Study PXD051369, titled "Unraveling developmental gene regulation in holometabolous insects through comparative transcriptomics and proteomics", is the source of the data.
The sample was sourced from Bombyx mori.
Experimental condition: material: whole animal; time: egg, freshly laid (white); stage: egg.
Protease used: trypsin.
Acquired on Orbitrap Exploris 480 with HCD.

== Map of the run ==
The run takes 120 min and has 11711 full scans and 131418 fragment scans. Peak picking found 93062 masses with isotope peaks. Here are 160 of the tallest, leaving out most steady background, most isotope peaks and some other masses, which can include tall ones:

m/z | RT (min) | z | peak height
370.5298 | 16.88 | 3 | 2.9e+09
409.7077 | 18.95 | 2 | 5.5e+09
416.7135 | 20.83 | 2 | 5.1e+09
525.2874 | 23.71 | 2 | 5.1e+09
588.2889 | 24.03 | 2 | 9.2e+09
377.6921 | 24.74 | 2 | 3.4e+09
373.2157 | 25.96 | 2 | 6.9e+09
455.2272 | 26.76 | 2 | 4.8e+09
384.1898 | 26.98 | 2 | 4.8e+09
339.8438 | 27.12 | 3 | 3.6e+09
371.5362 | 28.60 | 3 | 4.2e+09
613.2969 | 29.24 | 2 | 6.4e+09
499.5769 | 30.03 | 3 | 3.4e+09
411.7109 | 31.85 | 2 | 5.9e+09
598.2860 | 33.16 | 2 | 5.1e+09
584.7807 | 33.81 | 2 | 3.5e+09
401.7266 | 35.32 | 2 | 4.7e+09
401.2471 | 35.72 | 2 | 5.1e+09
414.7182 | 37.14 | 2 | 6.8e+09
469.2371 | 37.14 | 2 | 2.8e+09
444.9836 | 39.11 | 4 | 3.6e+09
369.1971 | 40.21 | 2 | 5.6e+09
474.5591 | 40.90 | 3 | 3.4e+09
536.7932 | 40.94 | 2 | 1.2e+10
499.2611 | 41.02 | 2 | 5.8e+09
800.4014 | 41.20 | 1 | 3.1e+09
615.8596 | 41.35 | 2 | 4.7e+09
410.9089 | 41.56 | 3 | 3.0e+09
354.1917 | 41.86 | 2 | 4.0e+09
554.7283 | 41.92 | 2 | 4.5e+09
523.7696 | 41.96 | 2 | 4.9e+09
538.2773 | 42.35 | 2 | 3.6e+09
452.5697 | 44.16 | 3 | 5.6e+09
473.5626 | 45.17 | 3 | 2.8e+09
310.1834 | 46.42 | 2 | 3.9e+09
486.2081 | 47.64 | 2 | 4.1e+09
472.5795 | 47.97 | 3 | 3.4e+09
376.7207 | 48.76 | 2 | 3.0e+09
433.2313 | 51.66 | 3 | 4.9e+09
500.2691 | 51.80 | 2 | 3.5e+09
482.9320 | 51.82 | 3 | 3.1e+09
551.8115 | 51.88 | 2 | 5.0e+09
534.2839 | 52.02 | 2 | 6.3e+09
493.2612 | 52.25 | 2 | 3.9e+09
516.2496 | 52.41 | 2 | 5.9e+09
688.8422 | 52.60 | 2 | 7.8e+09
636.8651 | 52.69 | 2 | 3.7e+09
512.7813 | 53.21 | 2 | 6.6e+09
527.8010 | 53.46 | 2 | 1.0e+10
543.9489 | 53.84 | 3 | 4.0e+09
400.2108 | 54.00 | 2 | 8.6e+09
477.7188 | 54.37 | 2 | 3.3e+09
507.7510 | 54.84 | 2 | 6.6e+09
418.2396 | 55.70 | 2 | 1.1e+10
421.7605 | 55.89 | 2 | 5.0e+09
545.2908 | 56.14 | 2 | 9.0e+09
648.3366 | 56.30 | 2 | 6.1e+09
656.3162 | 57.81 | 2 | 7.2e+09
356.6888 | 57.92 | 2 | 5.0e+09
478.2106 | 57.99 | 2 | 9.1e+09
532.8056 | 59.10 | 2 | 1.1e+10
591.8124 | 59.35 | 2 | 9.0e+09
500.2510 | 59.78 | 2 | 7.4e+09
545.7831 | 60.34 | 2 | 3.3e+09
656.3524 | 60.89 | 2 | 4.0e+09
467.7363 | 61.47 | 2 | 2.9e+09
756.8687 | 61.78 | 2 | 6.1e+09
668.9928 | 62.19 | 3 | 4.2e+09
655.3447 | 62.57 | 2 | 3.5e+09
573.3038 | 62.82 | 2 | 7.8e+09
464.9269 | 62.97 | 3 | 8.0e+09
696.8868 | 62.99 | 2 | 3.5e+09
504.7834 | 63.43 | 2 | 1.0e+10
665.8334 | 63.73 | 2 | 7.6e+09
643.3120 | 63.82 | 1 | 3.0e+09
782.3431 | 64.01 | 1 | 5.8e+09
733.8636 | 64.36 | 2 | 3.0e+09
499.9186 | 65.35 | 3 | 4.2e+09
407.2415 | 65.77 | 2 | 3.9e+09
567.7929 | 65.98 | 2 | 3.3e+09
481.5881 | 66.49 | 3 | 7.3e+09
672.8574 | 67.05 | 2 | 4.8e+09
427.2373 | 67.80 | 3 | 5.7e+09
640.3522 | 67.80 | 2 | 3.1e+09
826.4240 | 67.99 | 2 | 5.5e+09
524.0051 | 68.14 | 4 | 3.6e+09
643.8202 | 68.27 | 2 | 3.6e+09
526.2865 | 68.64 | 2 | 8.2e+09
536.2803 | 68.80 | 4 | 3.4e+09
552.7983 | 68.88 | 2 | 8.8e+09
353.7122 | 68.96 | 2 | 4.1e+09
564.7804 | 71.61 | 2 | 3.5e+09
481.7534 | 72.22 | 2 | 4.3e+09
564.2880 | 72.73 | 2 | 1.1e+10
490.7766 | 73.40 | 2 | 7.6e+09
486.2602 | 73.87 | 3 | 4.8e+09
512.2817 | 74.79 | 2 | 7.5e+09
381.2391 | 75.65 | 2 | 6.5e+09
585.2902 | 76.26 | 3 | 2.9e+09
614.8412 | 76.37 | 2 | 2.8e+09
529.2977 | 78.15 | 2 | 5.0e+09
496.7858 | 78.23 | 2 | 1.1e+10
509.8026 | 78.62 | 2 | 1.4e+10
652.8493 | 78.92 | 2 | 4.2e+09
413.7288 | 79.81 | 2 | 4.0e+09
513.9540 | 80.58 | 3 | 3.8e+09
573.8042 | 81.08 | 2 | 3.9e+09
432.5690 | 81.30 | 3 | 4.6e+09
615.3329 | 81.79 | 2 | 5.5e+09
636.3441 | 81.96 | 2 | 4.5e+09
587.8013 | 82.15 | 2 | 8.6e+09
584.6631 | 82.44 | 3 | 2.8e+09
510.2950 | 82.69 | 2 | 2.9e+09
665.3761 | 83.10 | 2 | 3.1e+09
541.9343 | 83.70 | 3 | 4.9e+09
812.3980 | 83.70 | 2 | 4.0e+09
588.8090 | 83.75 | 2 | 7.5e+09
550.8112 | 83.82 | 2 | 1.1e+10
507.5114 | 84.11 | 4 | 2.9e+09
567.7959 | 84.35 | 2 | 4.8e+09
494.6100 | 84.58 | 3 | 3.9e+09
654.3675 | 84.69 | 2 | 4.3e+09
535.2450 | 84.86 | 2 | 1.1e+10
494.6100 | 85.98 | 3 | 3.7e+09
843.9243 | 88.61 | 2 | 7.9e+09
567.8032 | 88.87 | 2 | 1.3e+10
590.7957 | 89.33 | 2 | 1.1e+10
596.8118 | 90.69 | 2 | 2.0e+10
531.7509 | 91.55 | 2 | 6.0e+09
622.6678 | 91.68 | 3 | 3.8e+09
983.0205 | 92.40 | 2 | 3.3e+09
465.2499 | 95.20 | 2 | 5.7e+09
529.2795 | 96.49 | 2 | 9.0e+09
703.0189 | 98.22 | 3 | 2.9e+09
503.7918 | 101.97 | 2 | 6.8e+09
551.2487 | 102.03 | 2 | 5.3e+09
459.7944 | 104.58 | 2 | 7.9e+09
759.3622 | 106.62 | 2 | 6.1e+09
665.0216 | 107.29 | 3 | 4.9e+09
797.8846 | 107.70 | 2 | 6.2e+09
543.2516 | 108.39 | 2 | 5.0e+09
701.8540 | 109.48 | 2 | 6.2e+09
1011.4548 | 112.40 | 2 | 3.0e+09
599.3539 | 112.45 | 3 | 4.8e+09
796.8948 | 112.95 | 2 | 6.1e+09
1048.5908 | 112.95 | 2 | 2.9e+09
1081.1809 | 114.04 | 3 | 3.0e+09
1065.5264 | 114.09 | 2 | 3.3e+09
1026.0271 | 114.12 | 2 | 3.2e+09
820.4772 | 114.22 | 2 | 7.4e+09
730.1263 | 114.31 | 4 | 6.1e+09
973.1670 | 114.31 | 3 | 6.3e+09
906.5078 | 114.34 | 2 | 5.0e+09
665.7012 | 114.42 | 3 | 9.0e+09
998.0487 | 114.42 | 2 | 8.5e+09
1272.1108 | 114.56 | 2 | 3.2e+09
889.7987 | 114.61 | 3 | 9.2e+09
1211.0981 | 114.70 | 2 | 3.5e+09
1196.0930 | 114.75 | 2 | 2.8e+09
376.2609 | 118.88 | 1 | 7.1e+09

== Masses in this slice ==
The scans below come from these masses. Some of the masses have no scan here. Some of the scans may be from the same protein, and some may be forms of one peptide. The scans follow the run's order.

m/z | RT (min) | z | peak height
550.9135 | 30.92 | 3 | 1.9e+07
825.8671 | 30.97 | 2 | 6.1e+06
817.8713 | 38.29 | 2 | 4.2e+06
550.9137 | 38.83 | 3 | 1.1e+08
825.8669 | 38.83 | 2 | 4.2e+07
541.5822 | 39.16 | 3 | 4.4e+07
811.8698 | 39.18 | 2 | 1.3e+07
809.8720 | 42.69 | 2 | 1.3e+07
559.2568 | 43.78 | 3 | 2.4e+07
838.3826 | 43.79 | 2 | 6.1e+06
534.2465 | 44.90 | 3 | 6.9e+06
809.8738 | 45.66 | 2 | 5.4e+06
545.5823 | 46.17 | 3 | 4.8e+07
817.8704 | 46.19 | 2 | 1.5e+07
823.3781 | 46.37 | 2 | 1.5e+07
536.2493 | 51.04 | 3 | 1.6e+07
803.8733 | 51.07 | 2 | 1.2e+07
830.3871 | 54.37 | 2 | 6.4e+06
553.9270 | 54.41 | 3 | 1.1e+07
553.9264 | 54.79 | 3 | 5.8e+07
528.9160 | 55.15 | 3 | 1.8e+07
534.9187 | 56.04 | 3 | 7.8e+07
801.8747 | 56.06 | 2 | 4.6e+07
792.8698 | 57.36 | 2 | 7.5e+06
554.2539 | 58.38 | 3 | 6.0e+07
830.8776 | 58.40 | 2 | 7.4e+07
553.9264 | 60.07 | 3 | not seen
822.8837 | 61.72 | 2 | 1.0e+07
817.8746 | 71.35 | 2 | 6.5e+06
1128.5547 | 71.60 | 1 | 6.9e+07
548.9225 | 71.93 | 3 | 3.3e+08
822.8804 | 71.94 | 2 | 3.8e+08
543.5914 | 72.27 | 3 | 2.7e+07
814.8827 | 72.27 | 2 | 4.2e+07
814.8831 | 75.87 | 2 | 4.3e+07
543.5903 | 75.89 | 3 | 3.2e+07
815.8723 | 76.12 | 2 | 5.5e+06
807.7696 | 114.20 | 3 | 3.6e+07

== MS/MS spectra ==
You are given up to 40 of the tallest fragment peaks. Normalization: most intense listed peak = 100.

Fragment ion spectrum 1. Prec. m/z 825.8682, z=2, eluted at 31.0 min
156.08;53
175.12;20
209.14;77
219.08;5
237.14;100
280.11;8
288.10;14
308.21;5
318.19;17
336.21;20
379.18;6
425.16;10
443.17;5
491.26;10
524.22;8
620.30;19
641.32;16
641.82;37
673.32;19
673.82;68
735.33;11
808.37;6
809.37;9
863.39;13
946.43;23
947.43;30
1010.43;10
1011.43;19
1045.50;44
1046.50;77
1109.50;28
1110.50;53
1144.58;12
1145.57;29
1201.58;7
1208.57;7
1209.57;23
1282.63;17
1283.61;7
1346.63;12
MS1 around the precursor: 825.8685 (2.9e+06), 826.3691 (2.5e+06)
What it could be:
1) SW(diox)HVVM(ox)QDESTQR: 90%
Protein: Vitellogenin (VG, Q27309)
Annotated peaks:
- y9-CH4SO+, 1045.50
- y9+, 1109.50
- y8-CH4SO+, 946.43
- y1+, 175.12
- y5+, 620.30
- y11++, 673.32
- b5+, 641.32
- b2-H2O+, 288.10
- y7+, 863.39
- y6+, 735.33
- y8+, 1010.43
- y4+, 491.26
- b3-H2O+, 425.16
- b4-H2O+, 524.22
- y10+, 1208.57
- b3+, 443.17

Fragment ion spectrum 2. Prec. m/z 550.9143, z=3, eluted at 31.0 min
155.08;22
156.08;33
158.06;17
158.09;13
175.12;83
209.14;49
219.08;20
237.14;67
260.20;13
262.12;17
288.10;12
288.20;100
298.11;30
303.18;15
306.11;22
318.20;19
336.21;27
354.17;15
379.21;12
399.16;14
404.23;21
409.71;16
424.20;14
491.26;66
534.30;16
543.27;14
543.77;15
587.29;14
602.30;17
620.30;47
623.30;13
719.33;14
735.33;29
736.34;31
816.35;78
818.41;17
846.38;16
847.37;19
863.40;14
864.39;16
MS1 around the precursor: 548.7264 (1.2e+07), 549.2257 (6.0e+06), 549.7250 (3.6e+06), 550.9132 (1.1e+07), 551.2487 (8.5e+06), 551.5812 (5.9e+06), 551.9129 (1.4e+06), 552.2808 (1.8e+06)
Same neutral mass as scan 1, at another charge and at about the same time. The peaks in common include that scan's y1+, y4+, y5+, y6+ and y7+.
What it could be:
1) SW(diox)HVVM(ox)QDESTQR: 80%
2) anything else: 20%
Protein: Vitellogenin (VG, Q27309), if the peptide is right
Annotated peaks:
- y1+, 175.12
- y4+, 491.26
- y5+, 620.30
- y6+, 735.33
- internal-HVV, 336.21
- b2+, 306.11
- y3+, 404.23
- y5-H2O+, 602.30
- y2+, 303.18
- y7+, 863.40
- y1-NH3+, 158.09
- b5-H2O+, 623.30
- b2-H2O+, 288.10

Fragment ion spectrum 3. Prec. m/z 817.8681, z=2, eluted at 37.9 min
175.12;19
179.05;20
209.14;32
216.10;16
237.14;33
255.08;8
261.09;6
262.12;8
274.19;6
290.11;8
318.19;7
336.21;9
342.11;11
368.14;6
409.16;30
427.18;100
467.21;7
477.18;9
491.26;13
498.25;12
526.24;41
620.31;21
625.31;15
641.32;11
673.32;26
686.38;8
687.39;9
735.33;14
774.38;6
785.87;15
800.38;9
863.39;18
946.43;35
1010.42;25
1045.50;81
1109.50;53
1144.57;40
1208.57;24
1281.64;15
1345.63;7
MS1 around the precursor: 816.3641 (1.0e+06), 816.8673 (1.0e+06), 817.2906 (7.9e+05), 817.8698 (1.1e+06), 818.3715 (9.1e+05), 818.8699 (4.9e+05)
Compared with scan 1, this peptide measures about 16.00 Da lighter. Shared peaks include scan 1's y4+, y5+, y6+, y7+, y8+, y9+, y10+ and y11++. Shifted by that mass: scan 1's b3+ to 427.18, b5+ to 625.31.
What it could be:
1) SW(ox)HVVM(ox)QDESTQR: 75%
2) anything else: 25%
Protein: Vitellogenin (VG, Q27309), if the peptide is right
Annotated peaks:
- b3+, 427.18
- y9-CH4SO+, 1045.50
- y9+, 1109.50
- b4+, 526.24
- y10-CH4SO+, 1144.57
- y8-CH4SO+, 946.43
- internal-HV, 237.14
- internal-HV-CO, 209.14
- b3-H2O+, 409.16
- y11++, 673.32
- y8+, 1010.42
- y10+, 1208.57
- y5+, 620.31
- y1+, 175.12
- y7+, 863.39
- b5+, 625.31
- precursor-CH4SO++, 785.87
- y6+, 735.33
- y4+, 491.26
- a4+, 498.25
- y11-CH4SO++, 641.32
- internal-HVV, 336.21
- b2+, 290.11
- a2+, 262.12
- y11+, 1345.63

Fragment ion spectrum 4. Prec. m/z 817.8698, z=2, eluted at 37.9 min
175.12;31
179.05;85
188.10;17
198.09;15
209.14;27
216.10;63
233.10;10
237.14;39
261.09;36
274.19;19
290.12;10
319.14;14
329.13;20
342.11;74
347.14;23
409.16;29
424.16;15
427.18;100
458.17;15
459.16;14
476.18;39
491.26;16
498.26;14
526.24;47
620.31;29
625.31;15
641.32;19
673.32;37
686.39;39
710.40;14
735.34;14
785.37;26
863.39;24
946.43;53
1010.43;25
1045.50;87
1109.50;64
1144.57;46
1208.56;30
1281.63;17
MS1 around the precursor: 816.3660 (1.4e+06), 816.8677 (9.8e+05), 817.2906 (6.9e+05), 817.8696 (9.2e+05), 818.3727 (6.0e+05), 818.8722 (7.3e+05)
Relative to scan 1, this peptide measures about 16.00 Da lighter. The peaks in common include that scan's y4+, y5+, y6+, y7+, y8+, y9+, y10+ and y11++. Shifted by that mass: scan 1's b3+ to 427.18, b5+ to 625.31.
What it could be:
1) SW(ox)HVVM(ox)QDESTQR: 75%
2) anything else: 25%
Protein: Vitellogenin (VG, Q27309), if the peptide is right
Annotated peaks:
- b3+, 427.18
- y9-CH4SO+, 1045.50
- y9+, 1109.50
- y8-CH4SO+, 946.43
- b4+, 526.24
- y10-CH4SO+, 1144.57
- y11++, 673.32
- y1+, 175.12
- y10+, 1208.56
- b3-H2O+, 409.16
- y5+, 620.31
- y8+, 1010.43
- y7+, 863.39
- y11-CH4SO++, 641.32
- y11-CH4SO+, 1281.63
- y4+, 491.26
- b5+, 625.31
- y6+, 735.34
- b2+, 290.12

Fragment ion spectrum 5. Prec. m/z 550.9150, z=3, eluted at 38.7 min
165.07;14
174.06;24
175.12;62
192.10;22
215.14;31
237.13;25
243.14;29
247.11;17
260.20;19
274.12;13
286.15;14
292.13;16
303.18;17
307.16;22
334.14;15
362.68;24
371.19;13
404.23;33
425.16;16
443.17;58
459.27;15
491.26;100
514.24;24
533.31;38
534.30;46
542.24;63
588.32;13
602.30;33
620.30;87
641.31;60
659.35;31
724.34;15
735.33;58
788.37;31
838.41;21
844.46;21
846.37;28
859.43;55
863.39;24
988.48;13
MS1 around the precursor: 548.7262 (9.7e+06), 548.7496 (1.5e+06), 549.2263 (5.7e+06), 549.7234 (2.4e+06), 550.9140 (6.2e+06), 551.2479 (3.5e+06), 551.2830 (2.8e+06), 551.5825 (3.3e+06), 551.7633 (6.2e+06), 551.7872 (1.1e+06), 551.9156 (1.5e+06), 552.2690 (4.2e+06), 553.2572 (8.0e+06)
The same neutral mass as scan 1, in a different charge state, but 8 min later. Shared peaks include that scan's b3+, b5+, y1+, y4+, y5+, y6+ and y7+.
What it could be:
1) SW(diox)HVVM(ox)QDESTQR: 85%
2) anything else: 15%
Protein: Vitellogenin (VG, Q27309)
Annotated peaks:
- y4+, 491.26
- y5+, 620.30
- b4+, 542.24
- y1+, 175.12
- b5+, 641.31
- b3+, 443.17
- y6+, 735.33
- y5-H2O+, 602.30
- y3+, 404.23
- y7-NH3+, 846.37
- y4-H2O++, 237.13
- y7+, 863.39
- a4+, 514.24
- y2+, 303.18
- b3-H2O+, 425.16
- y2-NH3+, 286.15

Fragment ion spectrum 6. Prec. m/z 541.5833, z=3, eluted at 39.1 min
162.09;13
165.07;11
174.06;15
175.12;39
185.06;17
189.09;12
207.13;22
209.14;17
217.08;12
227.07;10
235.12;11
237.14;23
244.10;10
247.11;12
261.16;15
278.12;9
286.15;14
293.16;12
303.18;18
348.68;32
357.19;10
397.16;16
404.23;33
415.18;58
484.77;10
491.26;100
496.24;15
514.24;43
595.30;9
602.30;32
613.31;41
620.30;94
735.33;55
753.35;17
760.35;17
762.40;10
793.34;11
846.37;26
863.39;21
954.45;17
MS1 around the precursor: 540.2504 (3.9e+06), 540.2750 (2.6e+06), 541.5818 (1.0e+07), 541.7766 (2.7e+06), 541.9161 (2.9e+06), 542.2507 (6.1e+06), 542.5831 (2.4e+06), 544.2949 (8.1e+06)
Compared with scan 1, the neutral mass is about 27.99 Da lighter. Shared peaks include that scan's y1+, y4+, y5+, y6+ and y7+. Shifted by that mass: scan 1's b3+ to 415.18, b5+ to 613.31.
What it could be:
1) SW(kyn)HVVM(ox)QDESTQR: 85%
2) anything else: 15%
Protein: Vitellogenin (VG, Q27309)
Annotated peaks:
- y4+, 491.26
- y5+, 620.30
- b3+, 415.18
- y6+, 735.33
- b4+, 514.24
- b5+, 613.31
- y1+, 175.12
- y3+, 404.23
- y5-H2O+, 602.30
- y7-NH3+, 846.37
- internal-HV, 237.14
- y7+, 863.39
- y2+, 303.18
- b6+, 760.35
- internal-HV-CO, 209.14
- b3-H2O+, 397.16
- b4-H2O+, 496.24
- y2-NH3+, 286.15
- internal-ST, 189.09
- internal-ES, 217.08
- internal-QD, 244.10
- b5-H2O+, 595.30
- b2+, 278.12

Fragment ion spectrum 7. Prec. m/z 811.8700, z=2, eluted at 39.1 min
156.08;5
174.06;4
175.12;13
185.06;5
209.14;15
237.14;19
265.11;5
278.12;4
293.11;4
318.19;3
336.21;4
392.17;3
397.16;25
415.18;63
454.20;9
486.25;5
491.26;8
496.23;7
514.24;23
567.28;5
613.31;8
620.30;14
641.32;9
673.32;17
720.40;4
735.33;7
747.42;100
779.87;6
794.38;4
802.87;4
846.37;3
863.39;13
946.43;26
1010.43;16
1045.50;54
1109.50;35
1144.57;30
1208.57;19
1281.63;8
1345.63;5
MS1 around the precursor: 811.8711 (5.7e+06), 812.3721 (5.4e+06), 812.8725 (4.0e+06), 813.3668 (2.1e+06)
The same neutral mass as scan 6, at another charge and at about the same time. Shared peaks include that scan's b3+, b4+, b5+, y1+, y4+, y5+, y6+ and y7+.
What it could be:
1) SW(kyn)HVVM(ox)QDESTQR: 90%
Protein: Vitellogenin (VG, Q27309)
Annotated peaks:
- b3+, 415.18
- y9-CH4SO+, 1045.50
- y9+, 1109.50
- y10-CH4SO+, 1144.57
- y8-CH4SO+, 946.43
- b3-H2O+, 397.16
- b4+, 514.24
- y10+, 1208.57
- internal-HV, 237.14
- y11++, 673.32
- y8+, 1010.43
- internal-HV-CO, 209.14
- y5+, 620.30
- y7+, 863.39
- y1+, 175.12
- y11-CH4SO++, 641.32
- y4+, 491.26
- b5+, 613.31
- y11-CH4SO+, 1281.63
- y6+, 735.33
- b4-H2O+, 496.23
- precursor-CH4SO++, 779.87
- y11+, 1345.63
- a4+, 486.25
- b2+, 278.12
- internal-HVV, 336.21
- precursor-H2O++, 802.87
- y7-NH3+, 846.37

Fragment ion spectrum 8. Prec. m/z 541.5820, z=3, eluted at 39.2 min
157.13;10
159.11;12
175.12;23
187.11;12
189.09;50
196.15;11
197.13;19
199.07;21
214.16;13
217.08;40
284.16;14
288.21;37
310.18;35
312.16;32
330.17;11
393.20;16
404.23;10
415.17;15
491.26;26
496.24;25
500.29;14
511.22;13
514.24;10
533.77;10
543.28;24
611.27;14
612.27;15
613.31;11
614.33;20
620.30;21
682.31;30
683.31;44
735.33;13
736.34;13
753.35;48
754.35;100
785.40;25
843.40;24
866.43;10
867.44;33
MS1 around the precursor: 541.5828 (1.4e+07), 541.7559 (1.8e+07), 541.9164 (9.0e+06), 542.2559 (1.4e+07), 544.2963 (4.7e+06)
What it could be:
1) SW(kyn)HVVM(ox)QDESTQR: 40%
2) anything else: 60%
Protein: Vitellogenin (VG, Q27309), if the peptide is right
Annotated peaks:
- y4+, 491.26
- y1+, 175.12
- y5+, 620.30
- b3+, 415.17
- y6+, 735.33
- b5+, 613.31
- y3+, 404.23
- b4+, 514.24

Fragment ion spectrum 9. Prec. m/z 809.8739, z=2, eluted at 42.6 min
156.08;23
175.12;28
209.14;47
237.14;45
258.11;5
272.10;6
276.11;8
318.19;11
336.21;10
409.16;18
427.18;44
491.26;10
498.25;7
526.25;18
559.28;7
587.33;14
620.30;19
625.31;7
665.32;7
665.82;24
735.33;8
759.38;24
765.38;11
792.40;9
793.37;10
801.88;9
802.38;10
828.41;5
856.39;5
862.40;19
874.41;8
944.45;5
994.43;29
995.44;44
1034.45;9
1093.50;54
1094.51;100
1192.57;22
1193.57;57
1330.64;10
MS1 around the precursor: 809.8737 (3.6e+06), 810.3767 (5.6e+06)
Compared with scan 7, this peptide measures about 3.99 Da lighter. The peaks in common include scan 7's y1+, y4+, y5+ and y6+.
What it could be:
1) SW(ox)HVVMQDESTQR: 70%
2) anything else: 30%
Protein: Vitellogenin (VG, Q27309), if the peptide is right
Annotated peaks:
- y9+, 1093.50
- b3+, 427.18
- y8+, 994.43
- y1+, 175.12
- y10+, 1192.57
- y5+, 620.30
- b4+, 526.25
- b3-H2O+, 409.16
- internal-HVV, 336.21
- y4+, 491.26
- y6+, 735.33
- b5+, 625.31
- a4+, 498.25
- y11++, 665.32
- b2-H2O+, 272.10

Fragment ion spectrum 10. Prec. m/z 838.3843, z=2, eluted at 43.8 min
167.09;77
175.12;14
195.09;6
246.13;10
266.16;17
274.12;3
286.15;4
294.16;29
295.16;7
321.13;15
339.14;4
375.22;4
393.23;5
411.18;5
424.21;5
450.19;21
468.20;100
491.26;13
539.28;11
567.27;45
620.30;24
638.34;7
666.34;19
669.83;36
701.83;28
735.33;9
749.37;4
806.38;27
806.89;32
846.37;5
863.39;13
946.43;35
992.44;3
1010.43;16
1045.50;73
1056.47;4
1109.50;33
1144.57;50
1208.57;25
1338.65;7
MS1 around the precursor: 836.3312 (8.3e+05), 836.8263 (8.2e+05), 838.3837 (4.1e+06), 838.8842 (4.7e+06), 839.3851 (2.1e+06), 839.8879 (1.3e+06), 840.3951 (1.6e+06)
Relative to scan 5, this peptide measures about 25.03 Da heavier. Shared peaks include that scan's y1+, y4+, y5+, y6+ and y7+. Moved by the same mass: that scan's b3+ to 468.20, b4+ to 567.27, b5+ to 666.34.
What it could be:
1) SWH(cam)VVM(ox)QDESTQR: 90%
Protein: Vitellogenin (VG, Q27309)
Annotated peaks:
- b3+, 468.20
- y9-CH4SO+, 1045.50
- y10-CH4SO+, 1144.57
- b4+, 567.27
- y11-CH4SO++, 669.83
- y8-CH4SO+, 946.43
- y9+, 1109.50
- precursor-CH4SO++ iso1, 806.89
- internal-H(cam)V, 294.16
- y11++, 701.83
- precursor-CH4SO++, 806.38
- y10+, 1208.57
- y5+, 620.30
- b3-H2O+, 450.19
- b5+, 666.34
- internal-H(cam)V-CO, 266.16
- y8+, 1010.43
- y1+, 175.12
- y7+, 863.39
- y4+, 491.26
- a4+, 539.28
- a2+, 246.13
- y6+, 735.33
- y11-CH4SO+, 1338.65
- a5+, 638.34
- internal-H(cam)VV, 393.23
- y7-NH3+, 846.37
- y2-NH3+, 286.15
- b6-CH4SO+, 749.37
- b2+, 274.12

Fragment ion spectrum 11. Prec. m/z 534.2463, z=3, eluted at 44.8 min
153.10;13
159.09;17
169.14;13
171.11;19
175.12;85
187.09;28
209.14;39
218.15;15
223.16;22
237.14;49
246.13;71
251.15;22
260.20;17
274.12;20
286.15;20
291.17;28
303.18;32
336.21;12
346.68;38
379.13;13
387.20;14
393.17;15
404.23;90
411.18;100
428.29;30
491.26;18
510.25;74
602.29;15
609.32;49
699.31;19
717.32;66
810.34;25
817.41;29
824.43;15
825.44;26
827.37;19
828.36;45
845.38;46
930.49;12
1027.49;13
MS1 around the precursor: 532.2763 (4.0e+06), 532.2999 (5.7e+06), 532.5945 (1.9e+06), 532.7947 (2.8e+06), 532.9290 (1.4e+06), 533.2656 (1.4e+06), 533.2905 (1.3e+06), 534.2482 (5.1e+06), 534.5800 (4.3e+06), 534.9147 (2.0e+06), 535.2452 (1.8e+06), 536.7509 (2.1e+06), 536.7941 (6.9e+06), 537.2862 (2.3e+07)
Compared with scan 10, this peptide measures about 75.04 Da lighter. The peaks in common include scan 10's b2+, y1+ and y4+.
What it could be:
1) SWHVVM(ox)QDE(-h2o)STQR: 55%
2) SWHVVM(ox)QD(-h2o)ESTQR: 30%
The site of the modification is ambiguous.
Protein: Vitellogenin (VG, Q27309)
Annotated peaks (first sequence):
- b3+, 411.18
- y3+, 404.23
- y1+, 175.12
- b4+, 510.25
- a2+, 246.13
- y6+, 717.32
- b5+, 609.32
- internal-HV, 237.14
- y7+, 845.38
- y7-NH3+, 828.36
- internal-HV-CO, 209.14
- y2+, 303.18
- b2+, 274.12
- y2-NH3+, 286.15
- y7-H2O+, 827.37
- y6-H2O+, 699.31
- y4+, 491.26
- immonium W, 159.09
- y5+, 602.29
- b3-H2O+, 393.17
- y3-NH3+, 387.20
- y9-CH4SO+, 1027.49
- internal-HVV, 336.21

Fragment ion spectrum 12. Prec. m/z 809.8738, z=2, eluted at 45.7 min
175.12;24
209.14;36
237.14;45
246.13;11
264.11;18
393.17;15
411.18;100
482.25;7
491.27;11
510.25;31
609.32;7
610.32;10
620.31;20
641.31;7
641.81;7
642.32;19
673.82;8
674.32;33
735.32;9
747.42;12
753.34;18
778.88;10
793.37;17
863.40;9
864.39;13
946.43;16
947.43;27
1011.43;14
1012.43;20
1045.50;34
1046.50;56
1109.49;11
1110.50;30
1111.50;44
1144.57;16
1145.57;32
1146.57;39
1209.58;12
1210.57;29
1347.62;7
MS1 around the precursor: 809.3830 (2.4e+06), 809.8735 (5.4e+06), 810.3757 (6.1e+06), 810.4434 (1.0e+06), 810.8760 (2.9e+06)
Relative to scan 10, the neutral mass is about 57.02 Da lighter. The peaks in common include scan 10's y1+, y4+, y5+, y6+, y7+ and y9+. Moved by the same mass: that scan's b3+ to 411.18, b4+ to 510.25, b5+ to 609.32.
What it could be:
1) SWHVVM(ox)QDESTQR: 99%
Protein: Vitellogenin (VG, Q27309)
Annotated peaks:
- b3+, 411.18
- y9-CH4SO+, 1045.50
- b4+, 510.25
- y1+, 175.12
- y5+, 620.31
- y10-CH4SO+, 1144.57
- y8-CH4SO+, 946.43
- b3-H2O+, 393.17
- a2+, 246.13
- y4+, 491.27
- y9+, 1109.49
- y7+, 863.40
- y6+, 735.32
- b5+, 609.32
- a4+, 482.25

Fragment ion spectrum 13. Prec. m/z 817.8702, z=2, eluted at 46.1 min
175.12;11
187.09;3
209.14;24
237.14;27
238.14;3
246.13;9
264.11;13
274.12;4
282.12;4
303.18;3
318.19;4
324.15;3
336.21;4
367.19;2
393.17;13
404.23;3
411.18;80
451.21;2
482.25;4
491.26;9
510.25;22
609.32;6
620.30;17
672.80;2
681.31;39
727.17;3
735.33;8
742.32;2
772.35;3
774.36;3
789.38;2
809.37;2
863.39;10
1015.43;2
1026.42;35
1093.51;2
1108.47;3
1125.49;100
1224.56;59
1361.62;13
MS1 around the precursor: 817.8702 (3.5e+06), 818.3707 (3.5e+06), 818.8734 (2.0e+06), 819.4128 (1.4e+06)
Compared with scan 1, the neutral mass is about 16.00 Da lighter. Recurring here: that scan's y1+, y4+, y5+, y6+ and y7+.
What it could be:
1) SWHVVM(diox)QDESTQR: 90%
Protein: Vitellogenin (VG, Q27309)
Annotated peaks:
- y9+, 1125.49
- b3+, 411.18
- y10+, 1224.56
- y11++, 681.31
- y8+, 1026.42
- internal-HV, 237.14
- internal-HV-CO, 209.14
- b4+, 510.25
- y5+, 620.30
- b3-H2O+, 393.17
- y11+, 1361.62
- y1+, 175.12
- y7+, 863.39
- a2+, 246.13
- y4+, 491.26
- y6+, 735.33
- b5+, 609.32
- a4+, 482.25
- internal-HVV, 336.21
- b2+, 274.12
- y9-NH3+, 1108.47
- b6+, 772.35
- internal-WH, 324.15
- y3+, 404.23
- y2+, 303.18
- y11-NH3++, 672.80
- b8+, 1015.43

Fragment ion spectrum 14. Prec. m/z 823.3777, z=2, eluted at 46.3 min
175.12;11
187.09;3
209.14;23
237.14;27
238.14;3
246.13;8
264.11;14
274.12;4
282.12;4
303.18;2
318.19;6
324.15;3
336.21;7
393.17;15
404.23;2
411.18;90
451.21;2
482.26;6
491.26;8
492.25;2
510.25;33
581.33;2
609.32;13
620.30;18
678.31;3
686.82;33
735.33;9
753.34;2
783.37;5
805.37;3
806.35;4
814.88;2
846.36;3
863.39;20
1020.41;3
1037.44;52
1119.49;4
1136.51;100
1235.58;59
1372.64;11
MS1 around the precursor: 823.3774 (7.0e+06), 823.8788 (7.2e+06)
What it could be: no confident match

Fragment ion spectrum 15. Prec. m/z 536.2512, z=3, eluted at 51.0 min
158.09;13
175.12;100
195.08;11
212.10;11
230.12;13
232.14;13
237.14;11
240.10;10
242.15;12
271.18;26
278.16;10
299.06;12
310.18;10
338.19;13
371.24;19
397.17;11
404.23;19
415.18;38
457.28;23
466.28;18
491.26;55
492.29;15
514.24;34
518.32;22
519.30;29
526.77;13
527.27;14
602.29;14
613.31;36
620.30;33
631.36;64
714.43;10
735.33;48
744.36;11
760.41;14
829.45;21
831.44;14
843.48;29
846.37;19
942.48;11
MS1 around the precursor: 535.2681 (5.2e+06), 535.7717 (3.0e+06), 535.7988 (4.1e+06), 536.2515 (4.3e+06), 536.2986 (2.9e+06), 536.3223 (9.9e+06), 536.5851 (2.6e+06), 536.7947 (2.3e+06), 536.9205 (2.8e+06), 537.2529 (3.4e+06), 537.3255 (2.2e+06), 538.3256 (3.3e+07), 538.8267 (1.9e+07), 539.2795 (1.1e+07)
Relative to scan 7, the neutral mass is about 15.99 Da lighter. Recurring here: that scan's b3+, b4+, b5+, y1+, y4+, y5+ and y6+.
What it could be:
1) SW(kyn)HVVMQDESTQR: 85%
2) anything else: 15%
Protein: Vitellogenin (VG, Q27309)
Annotated peaks:
- y1+, 175.12
- y4+, 491.26
- y6+, 735.33
- b3+, 415.18
- b5+, 613.31
- b4+, 514.24
- y5+, 620.30
- y7-NH3+, 846.37
- y3+, 404.23
- y5-H2O+, 602.29
- internal-TQ, 230.12
- y1-NH3+, 158.09
- b3-H2O+, 397.17
- internal-HV, 237.14
- internal-TQ-H2O, 212.10
- b6+, 744.36

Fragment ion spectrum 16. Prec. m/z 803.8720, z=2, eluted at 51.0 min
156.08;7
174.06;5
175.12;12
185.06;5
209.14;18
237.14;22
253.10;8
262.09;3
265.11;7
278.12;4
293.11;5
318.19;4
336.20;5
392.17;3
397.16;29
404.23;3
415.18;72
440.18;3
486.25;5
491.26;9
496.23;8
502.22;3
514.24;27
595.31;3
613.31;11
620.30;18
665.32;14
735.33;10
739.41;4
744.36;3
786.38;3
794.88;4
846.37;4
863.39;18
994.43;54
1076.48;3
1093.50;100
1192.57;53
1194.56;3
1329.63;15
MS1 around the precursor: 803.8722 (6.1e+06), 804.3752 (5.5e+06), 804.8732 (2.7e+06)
The same neutral mass as scan 15, at another charge and at about the same time. Shared peaks include that scan's b4+, b5+, b6+, y1+, y3+, y4+, y5+ and y6+.
What it could be:
1) SW(kyn)HVVMQDESTQR: 90%
Protein: Vitellogenin (VG, Q27309)
Annotated peaks:
- y9+, 1093.50
- b3+, 415.18
- y8+, 994.43
- y10+, 1192.57
- b3-H2O+, 397.16
- b4+, 514.24
- internal-HV, 237.14
- internal-HV-CO, 209.14
- y5+, 620.30
- y7+, 863.39
- y11+, 1329.63
- y11++, 665.32
- y1+, 175.12
- b5+, 613.31
- y6+, 735.33
- y4+, 491.26
- b4-H2O+, 496.23
- internal-HVV, 336.20
- a4+, 486.25
- precursor-H2O++, 794.88
- b2+, 278.12
- y7-NH3+, 846.37
- b5-H2O+, 595.31
- y9-NH3+, 1076.48
- b6+, 744.36
- y3+, 404.23

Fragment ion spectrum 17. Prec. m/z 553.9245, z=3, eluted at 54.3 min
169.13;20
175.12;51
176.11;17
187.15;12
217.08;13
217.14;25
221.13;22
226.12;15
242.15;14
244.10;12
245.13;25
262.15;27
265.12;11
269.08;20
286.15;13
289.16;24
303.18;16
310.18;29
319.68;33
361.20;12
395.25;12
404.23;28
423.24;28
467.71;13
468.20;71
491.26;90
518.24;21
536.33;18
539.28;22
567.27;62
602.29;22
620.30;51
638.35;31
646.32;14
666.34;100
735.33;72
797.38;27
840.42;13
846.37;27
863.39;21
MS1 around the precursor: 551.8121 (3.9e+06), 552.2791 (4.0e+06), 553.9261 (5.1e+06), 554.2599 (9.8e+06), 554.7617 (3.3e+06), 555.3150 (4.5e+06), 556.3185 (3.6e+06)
Relative to scan 10, the neutral mass is about 16.00 Da lighter. The peaks in common include scan 10's b3+, b4+, b5+, y1+, y4+, y5+, y6+ and y7+.
What it could be:
1) (cam)-SWHVVMQDESTQR: 50%
2) SWH(cam)VVMQDESTQR: 20%
3) anything else: 30%
The site of the modification is ambiguous.
Protein: Vitellogenin (VG, Q27309), if the peptide is right
Annotated peaks (first sequence):
- b5+, 666.34
- y4+, 491.26
- y6+, 735.33
- b3+, 468.20
- b4+, 567.27
- y1+, 175.12
- y5+, 620.30
- a5+, 638.35
- y3+, 404.23
- y7-NH3+, 846.37
- b6+, 797.38
- a4+, 539.28
- y5-H2O+, 602.29
- y7+, 863.39
- y2+, 303.18
- internal-ES, 217.08
- y2-NH3+, 286.15
- internal-QD, 244.10

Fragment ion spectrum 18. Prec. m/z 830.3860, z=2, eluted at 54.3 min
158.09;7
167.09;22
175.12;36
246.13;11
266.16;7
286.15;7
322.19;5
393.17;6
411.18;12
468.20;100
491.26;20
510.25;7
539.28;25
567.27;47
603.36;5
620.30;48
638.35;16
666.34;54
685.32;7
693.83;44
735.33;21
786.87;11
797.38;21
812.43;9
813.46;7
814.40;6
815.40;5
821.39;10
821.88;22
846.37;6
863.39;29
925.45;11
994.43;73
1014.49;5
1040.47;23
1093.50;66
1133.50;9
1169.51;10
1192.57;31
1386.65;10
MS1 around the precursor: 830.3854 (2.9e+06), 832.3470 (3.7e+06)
Compared with scan 10, the neutral mass is about 16.00 Da lighter. Recurring here: that scan's b3+, b4+, b5+, y1+, y4+, y5+, y6+ and y7+. Shifted by that mass, divided by the ion's charge: scan 10's y8+ to 994.43, y9+ to 1093.50, y10+ to 1192.57, y11++ to 693.83.
What it could be:
1) SWH(cam)VVMQDESTQR: 90%
Protein: Vitellogenin (VG, Q27309)
Annotated peaks:
- b3+, 468.20
- y8+, 994.43
- y9+, 1093.50
- b5+, 666.34
- y5+, 620.30
- b4+, 567.27
- y11++, 693.83
- y1+, 175.12
- y10+, 1192.57
- y7+, 863.39
- a4+, 539.28
- b8+, 1040.47
- precursor-NH3++, 821.88
- b6+, 797.38
- y6+, 735.33
- y4+, 491.26
- a5+, 638.35
- a2+, 246.13
- b7+, 925.45
- y12++, 786.87
- precursor-H2O++, 821.39
- b9+, 1169.51
- y11+, 1386.65
- y2-NH3+, 286.15
- y11-NH3++, 685.32
- y1-NH3+, 158.09
- y7-NH3+, 846.37

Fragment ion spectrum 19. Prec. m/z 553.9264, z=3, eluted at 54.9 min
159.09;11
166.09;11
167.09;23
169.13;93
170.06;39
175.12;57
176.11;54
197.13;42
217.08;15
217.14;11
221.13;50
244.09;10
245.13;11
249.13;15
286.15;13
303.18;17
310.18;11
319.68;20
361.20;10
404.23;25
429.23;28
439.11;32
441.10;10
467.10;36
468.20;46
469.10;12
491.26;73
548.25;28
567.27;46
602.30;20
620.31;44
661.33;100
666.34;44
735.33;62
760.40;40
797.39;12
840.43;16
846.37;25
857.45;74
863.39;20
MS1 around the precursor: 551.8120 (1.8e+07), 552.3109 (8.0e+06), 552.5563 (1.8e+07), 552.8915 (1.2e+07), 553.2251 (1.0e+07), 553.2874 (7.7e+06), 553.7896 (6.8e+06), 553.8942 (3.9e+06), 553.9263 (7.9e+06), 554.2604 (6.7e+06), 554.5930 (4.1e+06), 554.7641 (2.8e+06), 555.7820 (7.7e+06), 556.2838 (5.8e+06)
What it could be:
1) (cam)-SWHVVMQDESTQR: 45%
2) SWH(cam)VVMQDESTQR: 30%
3) anything else: 25%
The site of the modification is ambiguous.
Protein: Vitellogenin (VG, Q27309), if the peptide is right
Annotated peaks (first sequence):
- y4+, 491.26
- y6+, 735.33
- y1+, 175.12
- b4+, 567.27
- b3+, 468.20
- b5+, 666.34
- y5+, 620.31
- y7-NH3+, 846.37
- y3+, 404.23
- y5-H2O+, 602.30
- y7+, 863.39
- y2+, 303.18
- internal-ES, 217.08
- y2-NH3+, 286.15
- b6+, 797.39
- immonium W, 159.09
- internal-QD, 244.09

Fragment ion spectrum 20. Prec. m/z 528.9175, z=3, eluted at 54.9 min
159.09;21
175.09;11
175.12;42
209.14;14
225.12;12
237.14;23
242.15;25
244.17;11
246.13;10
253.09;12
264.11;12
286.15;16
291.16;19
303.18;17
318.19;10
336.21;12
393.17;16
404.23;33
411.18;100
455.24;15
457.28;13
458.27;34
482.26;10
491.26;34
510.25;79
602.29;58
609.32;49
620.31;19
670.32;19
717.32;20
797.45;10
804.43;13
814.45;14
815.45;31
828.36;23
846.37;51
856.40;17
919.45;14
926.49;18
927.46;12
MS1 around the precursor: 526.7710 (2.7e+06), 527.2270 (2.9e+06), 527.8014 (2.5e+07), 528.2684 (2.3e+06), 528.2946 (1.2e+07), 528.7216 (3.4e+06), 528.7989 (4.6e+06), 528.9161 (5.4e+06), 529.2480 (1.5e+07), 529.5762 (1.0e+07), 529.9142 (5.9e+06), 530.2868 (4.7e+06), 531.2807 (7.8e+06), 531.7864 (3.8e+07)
Compared with scan 18, this peptide measures about 75.03 Da lighter. Shared peaks include that scan's y1+, y4+ and y5+.
What it could be:
1) SWHVVMQD(-h2o)ESTQR: 75%
2) SWHVVMQDE(-h2o)STQR: 10%
The site of the modification is ambiguous.
Protein: Vitellogenin (VG, Q27309)
Annotated peaks (first sequence):
- b3+, 411.18
- b4+, 510.25
- y5-H2O+, 602.29
- b5+, 609.32
- y1+, 175.12
- y4+, 491.26
- y3+, 404.23
- y7-NH3+, 828.36
- internal-HV, 237.14
- immonium W, 159.09
- y6+, 717.32
- y5+, 620.31
- y2+, 303.18
- y2-NH3+, 286.15
- b3-H2O+, 393.17
- internal-HV-CO, 209.14
- internal-HVV, 336.21
- a4+, 482.26
- a2+, 246.13

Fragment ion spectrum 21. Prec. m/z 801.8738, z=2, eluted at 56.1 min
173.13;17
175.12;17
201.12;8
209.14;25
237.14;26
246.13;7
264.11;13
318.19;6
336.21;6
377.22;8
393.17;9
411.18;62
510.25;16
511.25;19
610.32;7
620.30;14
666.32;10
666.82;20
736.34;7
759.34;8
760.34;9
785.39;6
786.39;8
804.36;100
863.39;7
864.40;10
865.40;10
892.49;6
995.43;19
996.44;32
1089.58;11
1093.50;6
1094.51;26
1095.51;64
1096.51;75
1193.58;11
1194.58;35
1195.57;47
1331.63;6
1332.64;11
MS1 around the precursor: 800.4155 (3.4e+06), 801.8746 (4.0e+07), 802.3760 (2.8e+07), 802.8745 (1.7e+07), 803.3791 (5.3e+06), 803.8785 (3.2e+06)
Against scan 18, the neutral mass is about 57.02 Da lighter. Shared peaks include that scan's y1+, y5+, y7+ and y9+. Shifted by that mass: that scan's b3+ to 411.18, b4+ to 510.25.
What it could be:
1) SWHVVMQDESTQR: 90%
Protein: Vitellogenin (VG, Q27309)
Annotated peaks:
- b3+, 411.18
- y1+, 175.12
- b4+, 510.25
- y5+, 620.30
- b3-H2O+, 393.17
- a2+, 246.13
- y7+, 863.39
- y9+, 1093.50

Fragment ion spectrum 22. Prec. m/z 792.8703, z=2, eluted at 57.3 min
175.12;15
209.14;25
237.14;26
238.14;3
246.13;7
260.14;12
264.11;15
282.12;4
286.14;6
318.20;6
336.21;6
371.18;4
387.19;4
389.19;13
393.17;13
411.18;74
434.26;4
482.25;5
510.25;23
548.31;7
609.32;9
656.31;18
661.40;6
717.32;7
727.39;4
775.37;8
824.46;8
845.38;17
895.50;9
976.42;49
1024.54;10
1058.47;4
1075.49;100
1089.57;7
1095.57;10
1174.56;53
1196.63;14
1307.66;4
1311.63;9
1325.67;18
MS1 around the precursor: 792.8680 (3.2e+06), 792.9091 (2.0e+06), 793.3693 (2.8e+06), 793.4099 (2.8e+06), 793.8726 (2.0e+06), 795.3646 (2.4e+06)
What it could be:
1) SWHVVMQD(-h2o)ESTQR: 30%
2) SWHVVMQDEST(-h2o)QR: 25%
3) SWHVVMQDES(-h2o)TQR: 20%
4) SWHVVMQDE(-h2o)STQR: 15%
The site of the modification is ambiguous.
Protein: Vitellogenin (VG, Q27309)
Annotated peaks (first sequence):
- y9+, 1075.49
- b3+, 411.18
- y10+, 1174.56
- y8+, 976.42
- internal-HV, 237.14
- internal-HV-CO, 209.14
- b4+, 510.25
- y11++, 656.31
- y7+, 845.38
- y1+, 175.12
- b3-H2O+, 393.17
- b5+, 609.32
- y11+, 1311.63
- y6+, 717.32
- a2+, 246.13
- internal-HVV, 336.21
- a4+, 482.25
- y9-NH3+, 1058.47

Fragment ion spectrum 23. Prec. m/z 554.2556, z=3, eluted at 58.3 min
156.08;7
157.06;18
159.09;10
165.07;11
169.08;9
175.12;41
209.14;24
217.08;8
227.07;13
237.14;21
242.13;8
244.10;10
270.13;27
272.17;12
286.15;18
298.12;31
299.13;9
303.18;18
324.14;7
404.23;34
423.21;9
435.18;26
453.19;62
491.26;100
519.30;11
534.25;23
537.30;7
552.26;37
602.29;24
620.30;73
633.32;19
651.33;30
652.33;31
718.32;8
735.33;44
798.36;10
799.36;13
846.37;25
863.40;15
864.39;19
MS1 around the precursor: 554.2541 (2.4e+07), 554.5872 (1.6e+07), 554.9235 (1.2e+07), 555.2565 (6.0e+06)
Against scan 10, this peptide measures about 15.01 Da lighter. Recurring here: scan 10's y1+, y4+, y5+, y6+ and y7+. Shifted by that mass: that scan's b3+ to 453.19, b4+ to 552.26, b5+ to 651.33.
What it could be:
1) (ac)-SWHVVM(ox)QDESTQR: 90%
Protein: Vitellogenin (VG, Q27309)
Annotated peaks:
- y4+, 491.26
- y5+, 620.30
- b3+, 453.19
- y6+, 735.33
- y1+, 175.12
- b4+, 552.26
- y3+, 404.23
- b2-H2O+, 298.12
- b5+, 651.33
- b3-H2O+, 435.18
- y7-NH3+, 846.37
- internal-HV-CO, 209.14
- y5-H2O+, 602.29
- b4-H2O+, 534.25
- internal-HV, 237.14
- b5-H2O+, 633.32
- y2+, 303.18
- y2-NH3+, 286.15
- y7+, 863.40
- b6+, 798.36
- immonium W, 159.09
- internal-QD, 244.10
- internal-ES, 217.08

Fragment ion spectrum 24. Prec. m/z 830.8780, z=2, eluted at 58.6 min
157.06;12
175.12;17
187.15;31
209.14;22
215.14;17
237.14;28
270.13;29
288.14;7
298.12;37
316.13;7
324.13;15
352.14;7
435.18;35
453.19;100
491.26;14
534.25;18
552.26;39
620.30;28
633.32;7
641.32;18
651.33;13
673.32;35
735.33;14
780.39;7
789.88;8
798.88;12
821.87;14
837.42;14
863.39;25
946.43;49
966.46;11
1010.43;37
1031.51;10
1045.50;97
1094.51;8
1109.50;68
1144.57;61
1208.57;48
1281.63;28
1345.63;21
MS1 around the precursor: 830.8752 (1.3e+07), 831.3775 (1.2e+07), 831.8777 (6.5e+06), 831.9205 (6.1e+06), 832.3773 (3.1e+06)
The same neutral mass as scan 23, at another charge and at about the same time. Recurring here: scan 23's b3+, b4+, b5+, y1+, y4+, y5+, y6+ and y7+.
What it could be:
1) (ac)-SWHVVM(ox)QDESTQR: 90%
Protein: Vitellogenin (VG, Q27309)
Annotated peaks:
- b3+, 453.19
- y9-CH4SO+, 1045.50
- y9+, 1109.50
- y10-CH4SO+, 1144.57
- y8-CH4SO+, 946.43
- y10+, 1208.57
- b4+, 552.26
- y8+, 1010.43
- b2-H2O+, 298.12
- b3-H2O+, 435.18
- y11++, 673.32
- y5+, 620.30
- internal-HV, 237.14
- y11-CH4SO+, 1281.63
- y7+, 863.39
- internal-HV-CO, 209.14
- y11+, 1345.63
- y11-CH4SO++, 641.32
- b4-H2O+, 534.25
- y1+, 175.12
- y4+, 491.26
- precursor-H2O++, 821.87
- y6+, 735.33
- b5+, 651.33
- precursor-CH4SO++, 798.88
- b2+, 316.13
- b5-H2O+, 633.32
- a2+, 288.14

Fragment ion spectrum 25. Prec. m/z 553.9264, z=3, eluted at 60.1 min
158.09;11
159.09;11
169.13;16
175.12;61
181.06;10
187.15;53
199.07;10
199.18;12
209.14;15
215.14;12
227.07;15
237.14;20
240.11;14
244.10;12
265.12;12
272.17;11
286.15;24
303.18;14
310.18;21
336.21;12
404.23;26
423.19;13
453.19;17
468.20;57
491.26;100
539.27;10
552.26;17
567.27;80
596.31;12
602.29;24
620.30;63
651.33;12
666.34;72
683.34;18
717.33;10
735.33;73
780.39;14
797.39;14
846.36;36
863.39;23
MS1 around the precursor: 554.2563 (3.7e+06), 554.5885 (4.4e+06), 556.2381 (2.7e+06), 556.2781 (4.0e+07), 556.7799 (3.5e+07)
The same neutral mass as scan 18, at another charge, but 6 min later. A modification may sit on another residue here, which would move the fragments between the two sites. Recurring here: that scan's b4+, b5+, b6+, y1+, y4+, y5+, y6+ and y7+.
What it could be:
1) (cam)-SWHVVMQDESTQR: 55%
2) SWH(cam)VVMQDESTQR: 20%
3) anything else: 25%
The site of the modification is ambiguous.
Protein: Vitellogenin (VG, Q27309), if the peptide is right
Annotated peaks (first sequence):
- y4+, 491.26
- b4+, 567.27
- y6+, 735.33
- b5+, 666.34
- y5+, 620.30
- y1+, 175.12
- b3+, 468.20
- y7-NH3+, 846.36
- y3+, 404.23
- y2-NH3+, 286.15
- y5-H2O+, 602.29
- y7+, 863.39
- internal-HV, 237.14
- internal-HV-CO, 209.14
- y2+, 303.18
- b6+, 797.39
- internal-HVV, 336.21
- internal-QD, 244.10
- y1-NH3+, 158.09
- immonium W, 159.09
- a4+, 539.27
- y6-H2O+, 717.33

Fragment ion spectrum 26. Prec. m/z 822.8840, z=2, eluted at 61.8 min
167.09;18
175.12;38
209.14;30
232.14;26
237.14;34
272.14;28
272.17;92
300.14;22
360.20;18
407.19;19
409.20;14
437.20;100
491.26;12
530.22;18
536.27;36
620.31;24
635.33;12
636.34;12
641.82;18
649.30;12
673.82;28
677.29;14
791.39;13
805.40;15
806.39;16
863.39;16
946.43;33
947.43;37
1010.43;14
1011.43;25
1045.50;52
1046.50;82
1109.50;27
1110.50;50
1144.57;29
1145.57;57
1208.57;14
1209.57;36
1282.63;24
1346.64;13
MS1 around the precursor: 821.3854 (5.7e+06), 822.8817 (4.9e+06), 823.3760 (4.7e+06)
Against scan 12, this peptide measures about 26.02 Da heavier. The peaks in common include scan 12's y1+, y4+, y5+, y7+ and y9+. Moved by the same mass: scan 12's b3+ to 437.20, b4+ to 536.27, b5+ to 635.33.
What it could be:
1) (+26)-SWHVVM(ox)QDESTQR: 85%
2) anything else: 15%
Protein: Vitellogenin (VG, Q27309)
Annotated peaks:
- b3+, 437.20
- y9-CH4SO+, 1045.50
- y1+, 175.12
- y8-CH4SO+ iso1, 947.43
- b4+, 536.27
- y8-CH4SO+, 946.43
- y10-CH4SO+, 1144.57
- a2+, 272.14
- y9+, 1109.50
- y5+, 620.31
- b2+, 300.14
- y7+, 863.39
- y8+, 1010.43
- y10+, 1208.57
- a3+, 409.20
- y4+, 491.26
- b5+, 635.33

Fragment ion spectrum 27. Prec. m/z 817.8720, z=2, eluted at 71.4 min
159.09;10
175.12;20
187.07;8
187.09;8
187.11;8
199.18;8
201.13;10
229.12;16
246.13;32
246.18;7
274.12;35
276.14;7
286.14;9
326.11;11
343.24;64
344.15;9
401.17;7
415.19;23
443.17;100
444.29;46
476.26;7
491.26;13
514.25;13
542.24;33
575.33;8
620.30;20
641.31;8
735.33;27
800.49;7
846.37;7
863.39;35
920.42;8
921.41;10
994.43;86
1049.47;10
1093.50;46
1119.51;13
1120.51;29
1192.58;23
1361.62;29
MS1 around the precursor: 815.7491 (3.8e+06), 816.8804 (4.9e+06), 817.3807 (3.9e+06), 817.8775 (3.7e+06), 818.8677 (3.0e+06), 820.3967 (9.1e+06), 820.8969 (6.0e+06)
What it could be: no reliable match

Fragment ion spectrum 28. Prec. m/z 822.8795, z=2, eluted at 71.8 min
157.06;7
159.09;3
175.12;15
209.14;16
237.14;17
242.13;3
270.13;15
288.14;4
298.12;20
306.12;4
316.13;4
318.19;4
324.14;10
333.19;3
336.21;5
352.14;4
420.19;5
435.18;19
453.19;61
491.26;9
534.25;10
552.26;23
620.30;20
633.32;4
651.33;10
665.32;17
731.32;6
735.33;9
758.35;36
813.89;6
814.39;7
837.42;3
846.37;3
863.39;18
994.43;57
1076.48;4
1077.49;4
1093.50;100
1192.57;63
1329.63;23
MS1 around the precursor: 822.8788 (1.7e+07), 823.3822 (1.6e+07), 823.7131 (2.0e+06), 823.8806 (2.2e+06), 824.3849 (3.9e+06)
Relative to scan 18, the neutral mass is about 15.01 Da lighter. Recurring here: scan 18's y1+, y4+, y5+, y6+, y7+, y8+, y9+ and y10+. Moved by the same mass: scan 18's b3+ to 453.19, b4+ to 552.26, b5+ to 651.33.
What it could be:
1) (ac)-SWHVVMQDESTQR: 85%
2) anything else: 15%
Protein: Vitellogenin (VG, Q27309)
Annotated peaks:
- y9+, 1093.50
- y10+, 1192.57
- b3+, 453.19
- y8+, 994.43
- b4+, 552.26
- y11+, 1329.63
- b2-H2O+, 298.12
- y5+, 620.30
- b3-H2O+, 435.18
- y7+, 863.39
- y11++, 665.32
- internal-HV, 237.14
- internal-HV-CO, 209.14
- y1+, 175.12
- b5+, 651.33
- b4-H2O+, 534.25
- y6+, 735.33
- y4+, 491.26
- internal-HVV, 336.21
- b2+, 316.13
- y9-NH3+ iso1, 1077.49
- a2+, 288.14
- y9-NH3+, 1076.48
- b5-H2O+, 633.32
- immonium W, 159.09
- y7-NH3+, 846.37

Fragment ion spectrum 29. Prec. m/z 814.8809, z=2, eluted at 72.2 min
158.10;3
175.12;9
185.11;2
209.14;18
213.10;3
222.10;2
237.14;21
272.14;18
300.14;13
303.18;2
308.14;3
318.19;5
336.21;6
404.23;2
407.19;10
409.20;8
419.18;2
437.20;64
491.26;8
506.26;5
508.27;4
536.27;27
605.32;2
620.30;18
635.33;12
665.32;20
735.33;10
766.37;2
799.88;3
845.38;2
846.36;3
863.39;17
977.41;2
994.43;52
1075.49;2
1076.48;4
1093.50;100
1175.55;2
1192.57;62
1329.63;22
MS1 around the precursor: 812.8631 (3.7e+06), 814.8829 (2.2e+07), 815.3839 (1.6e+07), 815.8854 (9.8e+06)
Compared with scan 26, this peptide measures about 16.01 Da lighter. Recurring here: that scan's b2+, b3+, b4+, b5+, y1+, y4+, y5+ and y7+. Moved by the same mass: that scan's y8+ to 994.43, y9+ to 1093.50, y10+ to 1192.57.
What it could be:
1) (+26)-SWHVVMQDESTQR: 85%
2) anything else: 15%
Protein: Vitellogenin (VG, Q27309)
Annotated peaks:
- y9+, 1093.50
- b3+, 437.20
- y10+, 1192.57
- y8+, 994.43
- b4+, 536.27
- y11+, 1329.63
- internal-HV, 237.14
- y11++, 665.32
- internal-HV-CO, 209.14
- y5+, 620.30
- a2+, 272.14
- y7+, 863.39
- b2+, 300.14
- b5+, 635.33
- y6+, 735.33
- y1+, 175.12
- y4+, 491.26
- a3+, 409.20
- internal-HVV, 336.21
- a4+, 508.27
- y9-NH3+, 1076.48
- y7-NH3+, 846.36
- y10-NH3+, 1175.55
- b6+, 766.37
- b3-H2O+, 419.18
- y2+, 303.18
- y9-H2O+, 1075.49
- y7-H2O+, 845.38
- y3+, 404.23
- y8-NH3+, 977.41

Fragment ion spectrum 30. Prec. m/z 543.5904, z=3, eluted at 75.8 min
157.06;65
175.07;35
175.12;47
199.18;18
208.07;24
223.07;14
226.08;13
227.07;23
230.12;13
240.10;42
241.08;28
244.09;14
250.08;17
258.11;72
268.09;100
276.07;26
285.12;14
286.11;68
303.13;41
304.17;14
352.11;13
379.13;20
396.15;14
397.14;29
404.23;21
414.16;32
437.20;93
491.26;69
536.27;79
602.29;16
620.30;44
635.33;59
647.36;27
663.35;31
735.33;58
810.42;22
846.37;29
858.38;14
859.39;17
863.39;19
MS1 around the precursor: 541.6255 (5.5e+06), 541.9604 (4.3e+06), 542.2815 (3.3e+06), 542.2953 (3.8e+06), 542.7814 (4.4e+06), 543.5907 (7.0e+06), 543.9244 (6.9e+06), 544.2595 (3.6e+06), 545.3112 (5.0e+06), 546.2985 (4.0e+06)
The same neutral mass as scan 29, at another charge, but 4 min later. The peaks in common include that scan's b4+, b5+, y1+, y3+, y4+, y5+, y6+ and y7+.
What it could be:
1) (+26)-SWHVVMQDESTQR: 85%
2) anything else: 15%
Protein: Vitellogenin (VG, Q27309)
Annotated peaks:
- b3+, 437.20
- b4+, 536.27
- y4+, 491.26
- b5+, 635.33
- y6+, 735.33
- y1+, 175.12
- y5+, 620.30
- y7-NH3+, 846.37
- y3+, 404.23
- y7+, 863.39
- y5-H2O+, 602.29

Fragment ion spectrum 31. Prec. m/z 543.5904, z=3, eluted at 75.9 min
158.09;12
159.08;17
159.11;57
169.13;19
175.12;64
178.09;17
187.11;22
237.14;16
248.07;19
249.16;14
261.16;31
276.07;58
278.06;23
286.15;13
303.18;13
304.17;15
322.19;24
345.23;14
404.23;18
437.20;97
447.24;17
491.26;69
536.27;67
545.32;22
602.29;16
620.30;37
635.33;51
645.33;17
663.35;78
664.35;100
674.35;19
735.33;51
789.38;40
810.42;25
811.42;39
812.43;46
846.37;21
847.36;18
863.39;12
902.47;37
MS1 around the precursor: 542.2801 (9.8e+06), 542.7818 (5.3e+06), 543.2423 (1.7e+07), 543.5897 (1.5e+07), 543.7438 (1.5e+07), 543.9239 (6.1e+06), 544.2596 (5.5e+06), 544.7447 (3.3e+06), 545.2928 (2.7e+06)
The same precursor as scan 30 and at about the same time. Recurring here: that scan's b4+, b5+, y1+, y3+, y4+, y5+, y6+ and y7+.
What it could be:
1) (+26)-SWHVVMQDESTQR: 90%
Protein: Vitellogenin (VG, Q27309)
Annotated peaks:
- b3+, 437.20
- y4+, 491.26
- b4+, 536.27
- y1+, 175.12
- b5+, 635.33
- y6+, 735.33
- y5+, 620.30
- y7-NH3+, 846.37
- y3+, 404.23
- internal-HV, 237.14
- y5-H2O+, 602.29
- y2+, 303.18
- y2-NH3+, 286.15
- y1-NH3+, 158.09
- y7+, 863.39

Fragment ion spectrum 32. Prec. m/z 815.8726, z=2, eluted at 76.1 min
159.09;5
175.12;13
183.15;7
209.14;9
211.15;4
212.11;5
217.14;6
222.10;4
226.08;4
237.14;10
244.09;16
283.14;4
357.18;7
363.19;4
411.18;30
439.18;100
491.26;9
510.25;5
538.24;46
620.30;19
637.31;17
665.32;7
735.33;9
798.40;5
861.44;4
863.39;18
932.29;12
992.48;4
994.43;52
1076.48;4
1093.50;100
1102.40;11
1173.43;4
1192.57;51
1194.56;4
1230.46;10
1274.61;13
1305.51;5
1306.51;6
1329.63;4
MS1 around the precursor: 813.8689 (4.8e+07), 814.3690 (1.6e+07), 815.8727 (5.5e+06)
Relative to scan 21, the neutral mass is about 28.00 Da heavier. Recurring here: that scan's y1+, y5+, y7+ and y9+. Shifted by that mass: scan 21's b3+ to 439.18, b4+ to 538.24.
What it could be:
1) (fo)-SWHVVMQDESTQR: 80%
2) S(fo)WHVVMQDESTQR: 5%
The site of the modification is ambiguous.
Protein: Vitellogenin (VG, Q27309)
Annotated peaks (first sequence):
- y9+, 1093.50
- b3+, 439.18
- y8+, 994.43
- y10+, 1192.57
- b4+, 538.24
- a3+, 411.18
- y5+, 620.30
- y7+, 863.39
- b5+, 637.31
- internal-QD, 244.09
- y1+, 175.12
- internal-HV, 237.14
- internal-HV-CO, 209.14
- y4+, 491.26
- y6+, 735.33
- y11++, 665.32
- immonium W, 159.09
- a4+, 510.25
- y9-NH3+, 1076.48
- y11+, 1329.63

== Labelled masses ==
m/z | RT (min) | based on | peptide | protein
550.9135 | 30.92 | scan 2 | SW(diox)HVVM(ox)QDESTQR (uncertain) | VG, if the peptide is right
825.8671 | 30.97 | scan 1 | SW(diox)HVVM(ox)QDESTQR | VG
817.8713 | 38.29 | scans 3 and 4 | SW(ox)HVVM(ox)QDESTQR (uncertain) | VG, if the peptide is right
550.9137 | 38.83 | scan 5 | SW(diox)HVVM(ox)QDESTQR | VG
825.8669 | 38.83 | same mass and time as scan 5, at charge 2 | SW(diox)HVVM(ox)QDESTQR | VG
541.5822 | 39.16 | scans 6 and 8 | SW(kyn)HVVM(ox)QDESTQR | VG
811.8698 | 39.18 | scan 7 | SW(kyn)HVVM(ox)QDESTQR | VG
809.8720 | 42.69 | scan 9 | SW(ox)HVVMQDESTQR (uncertain) | VG, if the peptide is right
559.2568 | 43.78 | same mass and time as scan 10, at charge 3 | SWH(cam)VVM(ox)QDESTQR | VG
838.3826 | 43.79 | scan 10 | SWH(cam)VVM(ox)QDESTQR | VG
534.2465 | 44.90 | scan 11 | SWHVVM(ox)QDE(-h2o)STQR (site uncertain) | VG
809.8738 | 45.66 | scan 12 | SWHVVM(ox)QDESTQR | VG
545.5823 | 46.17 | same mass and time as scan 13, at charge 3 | SWHVVM(diox)QDESTQR | VG
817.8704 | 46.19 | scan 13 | SWHVVM(diox)QDESTQR | VG
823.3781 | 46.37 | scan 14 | unlabelled | -
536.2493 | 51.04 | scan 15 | SW(kyn)HVVMQDESTQR | VG
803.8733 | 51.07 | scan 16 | SW(kyn)HVVMQDESTQR | VG
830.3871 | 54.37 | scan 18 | SWH(cam)VVMQDESTQR | VG
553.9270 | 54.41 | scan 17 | (cam)-SWHVVMQDESTQR (uncertain) | VG, if the peptide is right
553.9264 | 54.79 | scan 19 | (cam)-SWHVVMQDESTQR (only a guess) | VG, if the peptide is right
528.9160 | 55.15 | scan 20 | SWHVVMQD(-h2o)ESTQR (site uncertain) | VG
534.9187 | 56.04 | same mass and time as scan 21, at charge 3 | SWHVVMQDESTQR | VG
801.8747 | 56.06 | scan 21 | SWHVVMQDESTQR | VG
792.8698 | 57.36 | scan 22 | SWHVVMQD(-h2o)ESTQR (site uncertain) | VG
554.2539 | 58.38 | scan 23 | (ac)-SWHVVM(ox)QDESTQR | VG
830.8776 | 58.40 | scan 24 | (ac)-SWHVVM(ox)QDESTQR | VG
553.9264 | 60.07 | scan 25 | (cam)-SWHVVMQDESTQR (uncertain) | VG, if the peptide is right
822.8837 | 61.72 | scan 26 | (+26)-SWHVVM(ox)QDESTQR | VG
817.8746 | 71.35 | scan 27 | unlabelled | -
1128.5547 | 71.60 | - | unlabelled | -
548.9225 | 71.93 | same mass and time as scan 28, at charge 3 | (ac)-SWHVVMQDESTQR | VG
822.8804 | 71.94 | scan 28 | (ac)-SWHVVMQDESTQR | VG
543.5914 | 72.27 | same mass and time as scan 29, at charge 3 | (+26)-SWHVVMQDESTQR | VG
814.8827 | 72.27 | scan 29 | (+26)-SWHVVMQDESTQR | VG
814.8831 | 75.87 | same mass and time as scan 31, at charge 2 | (+26)-SWHVVMQDESTQR | VG
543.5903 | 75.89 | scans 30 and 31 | (+26)-SWHVVMQDESTQR | VG
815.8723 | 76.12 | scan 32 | (fo)-SWHVVMQDESTQR (site uncertain) | VG
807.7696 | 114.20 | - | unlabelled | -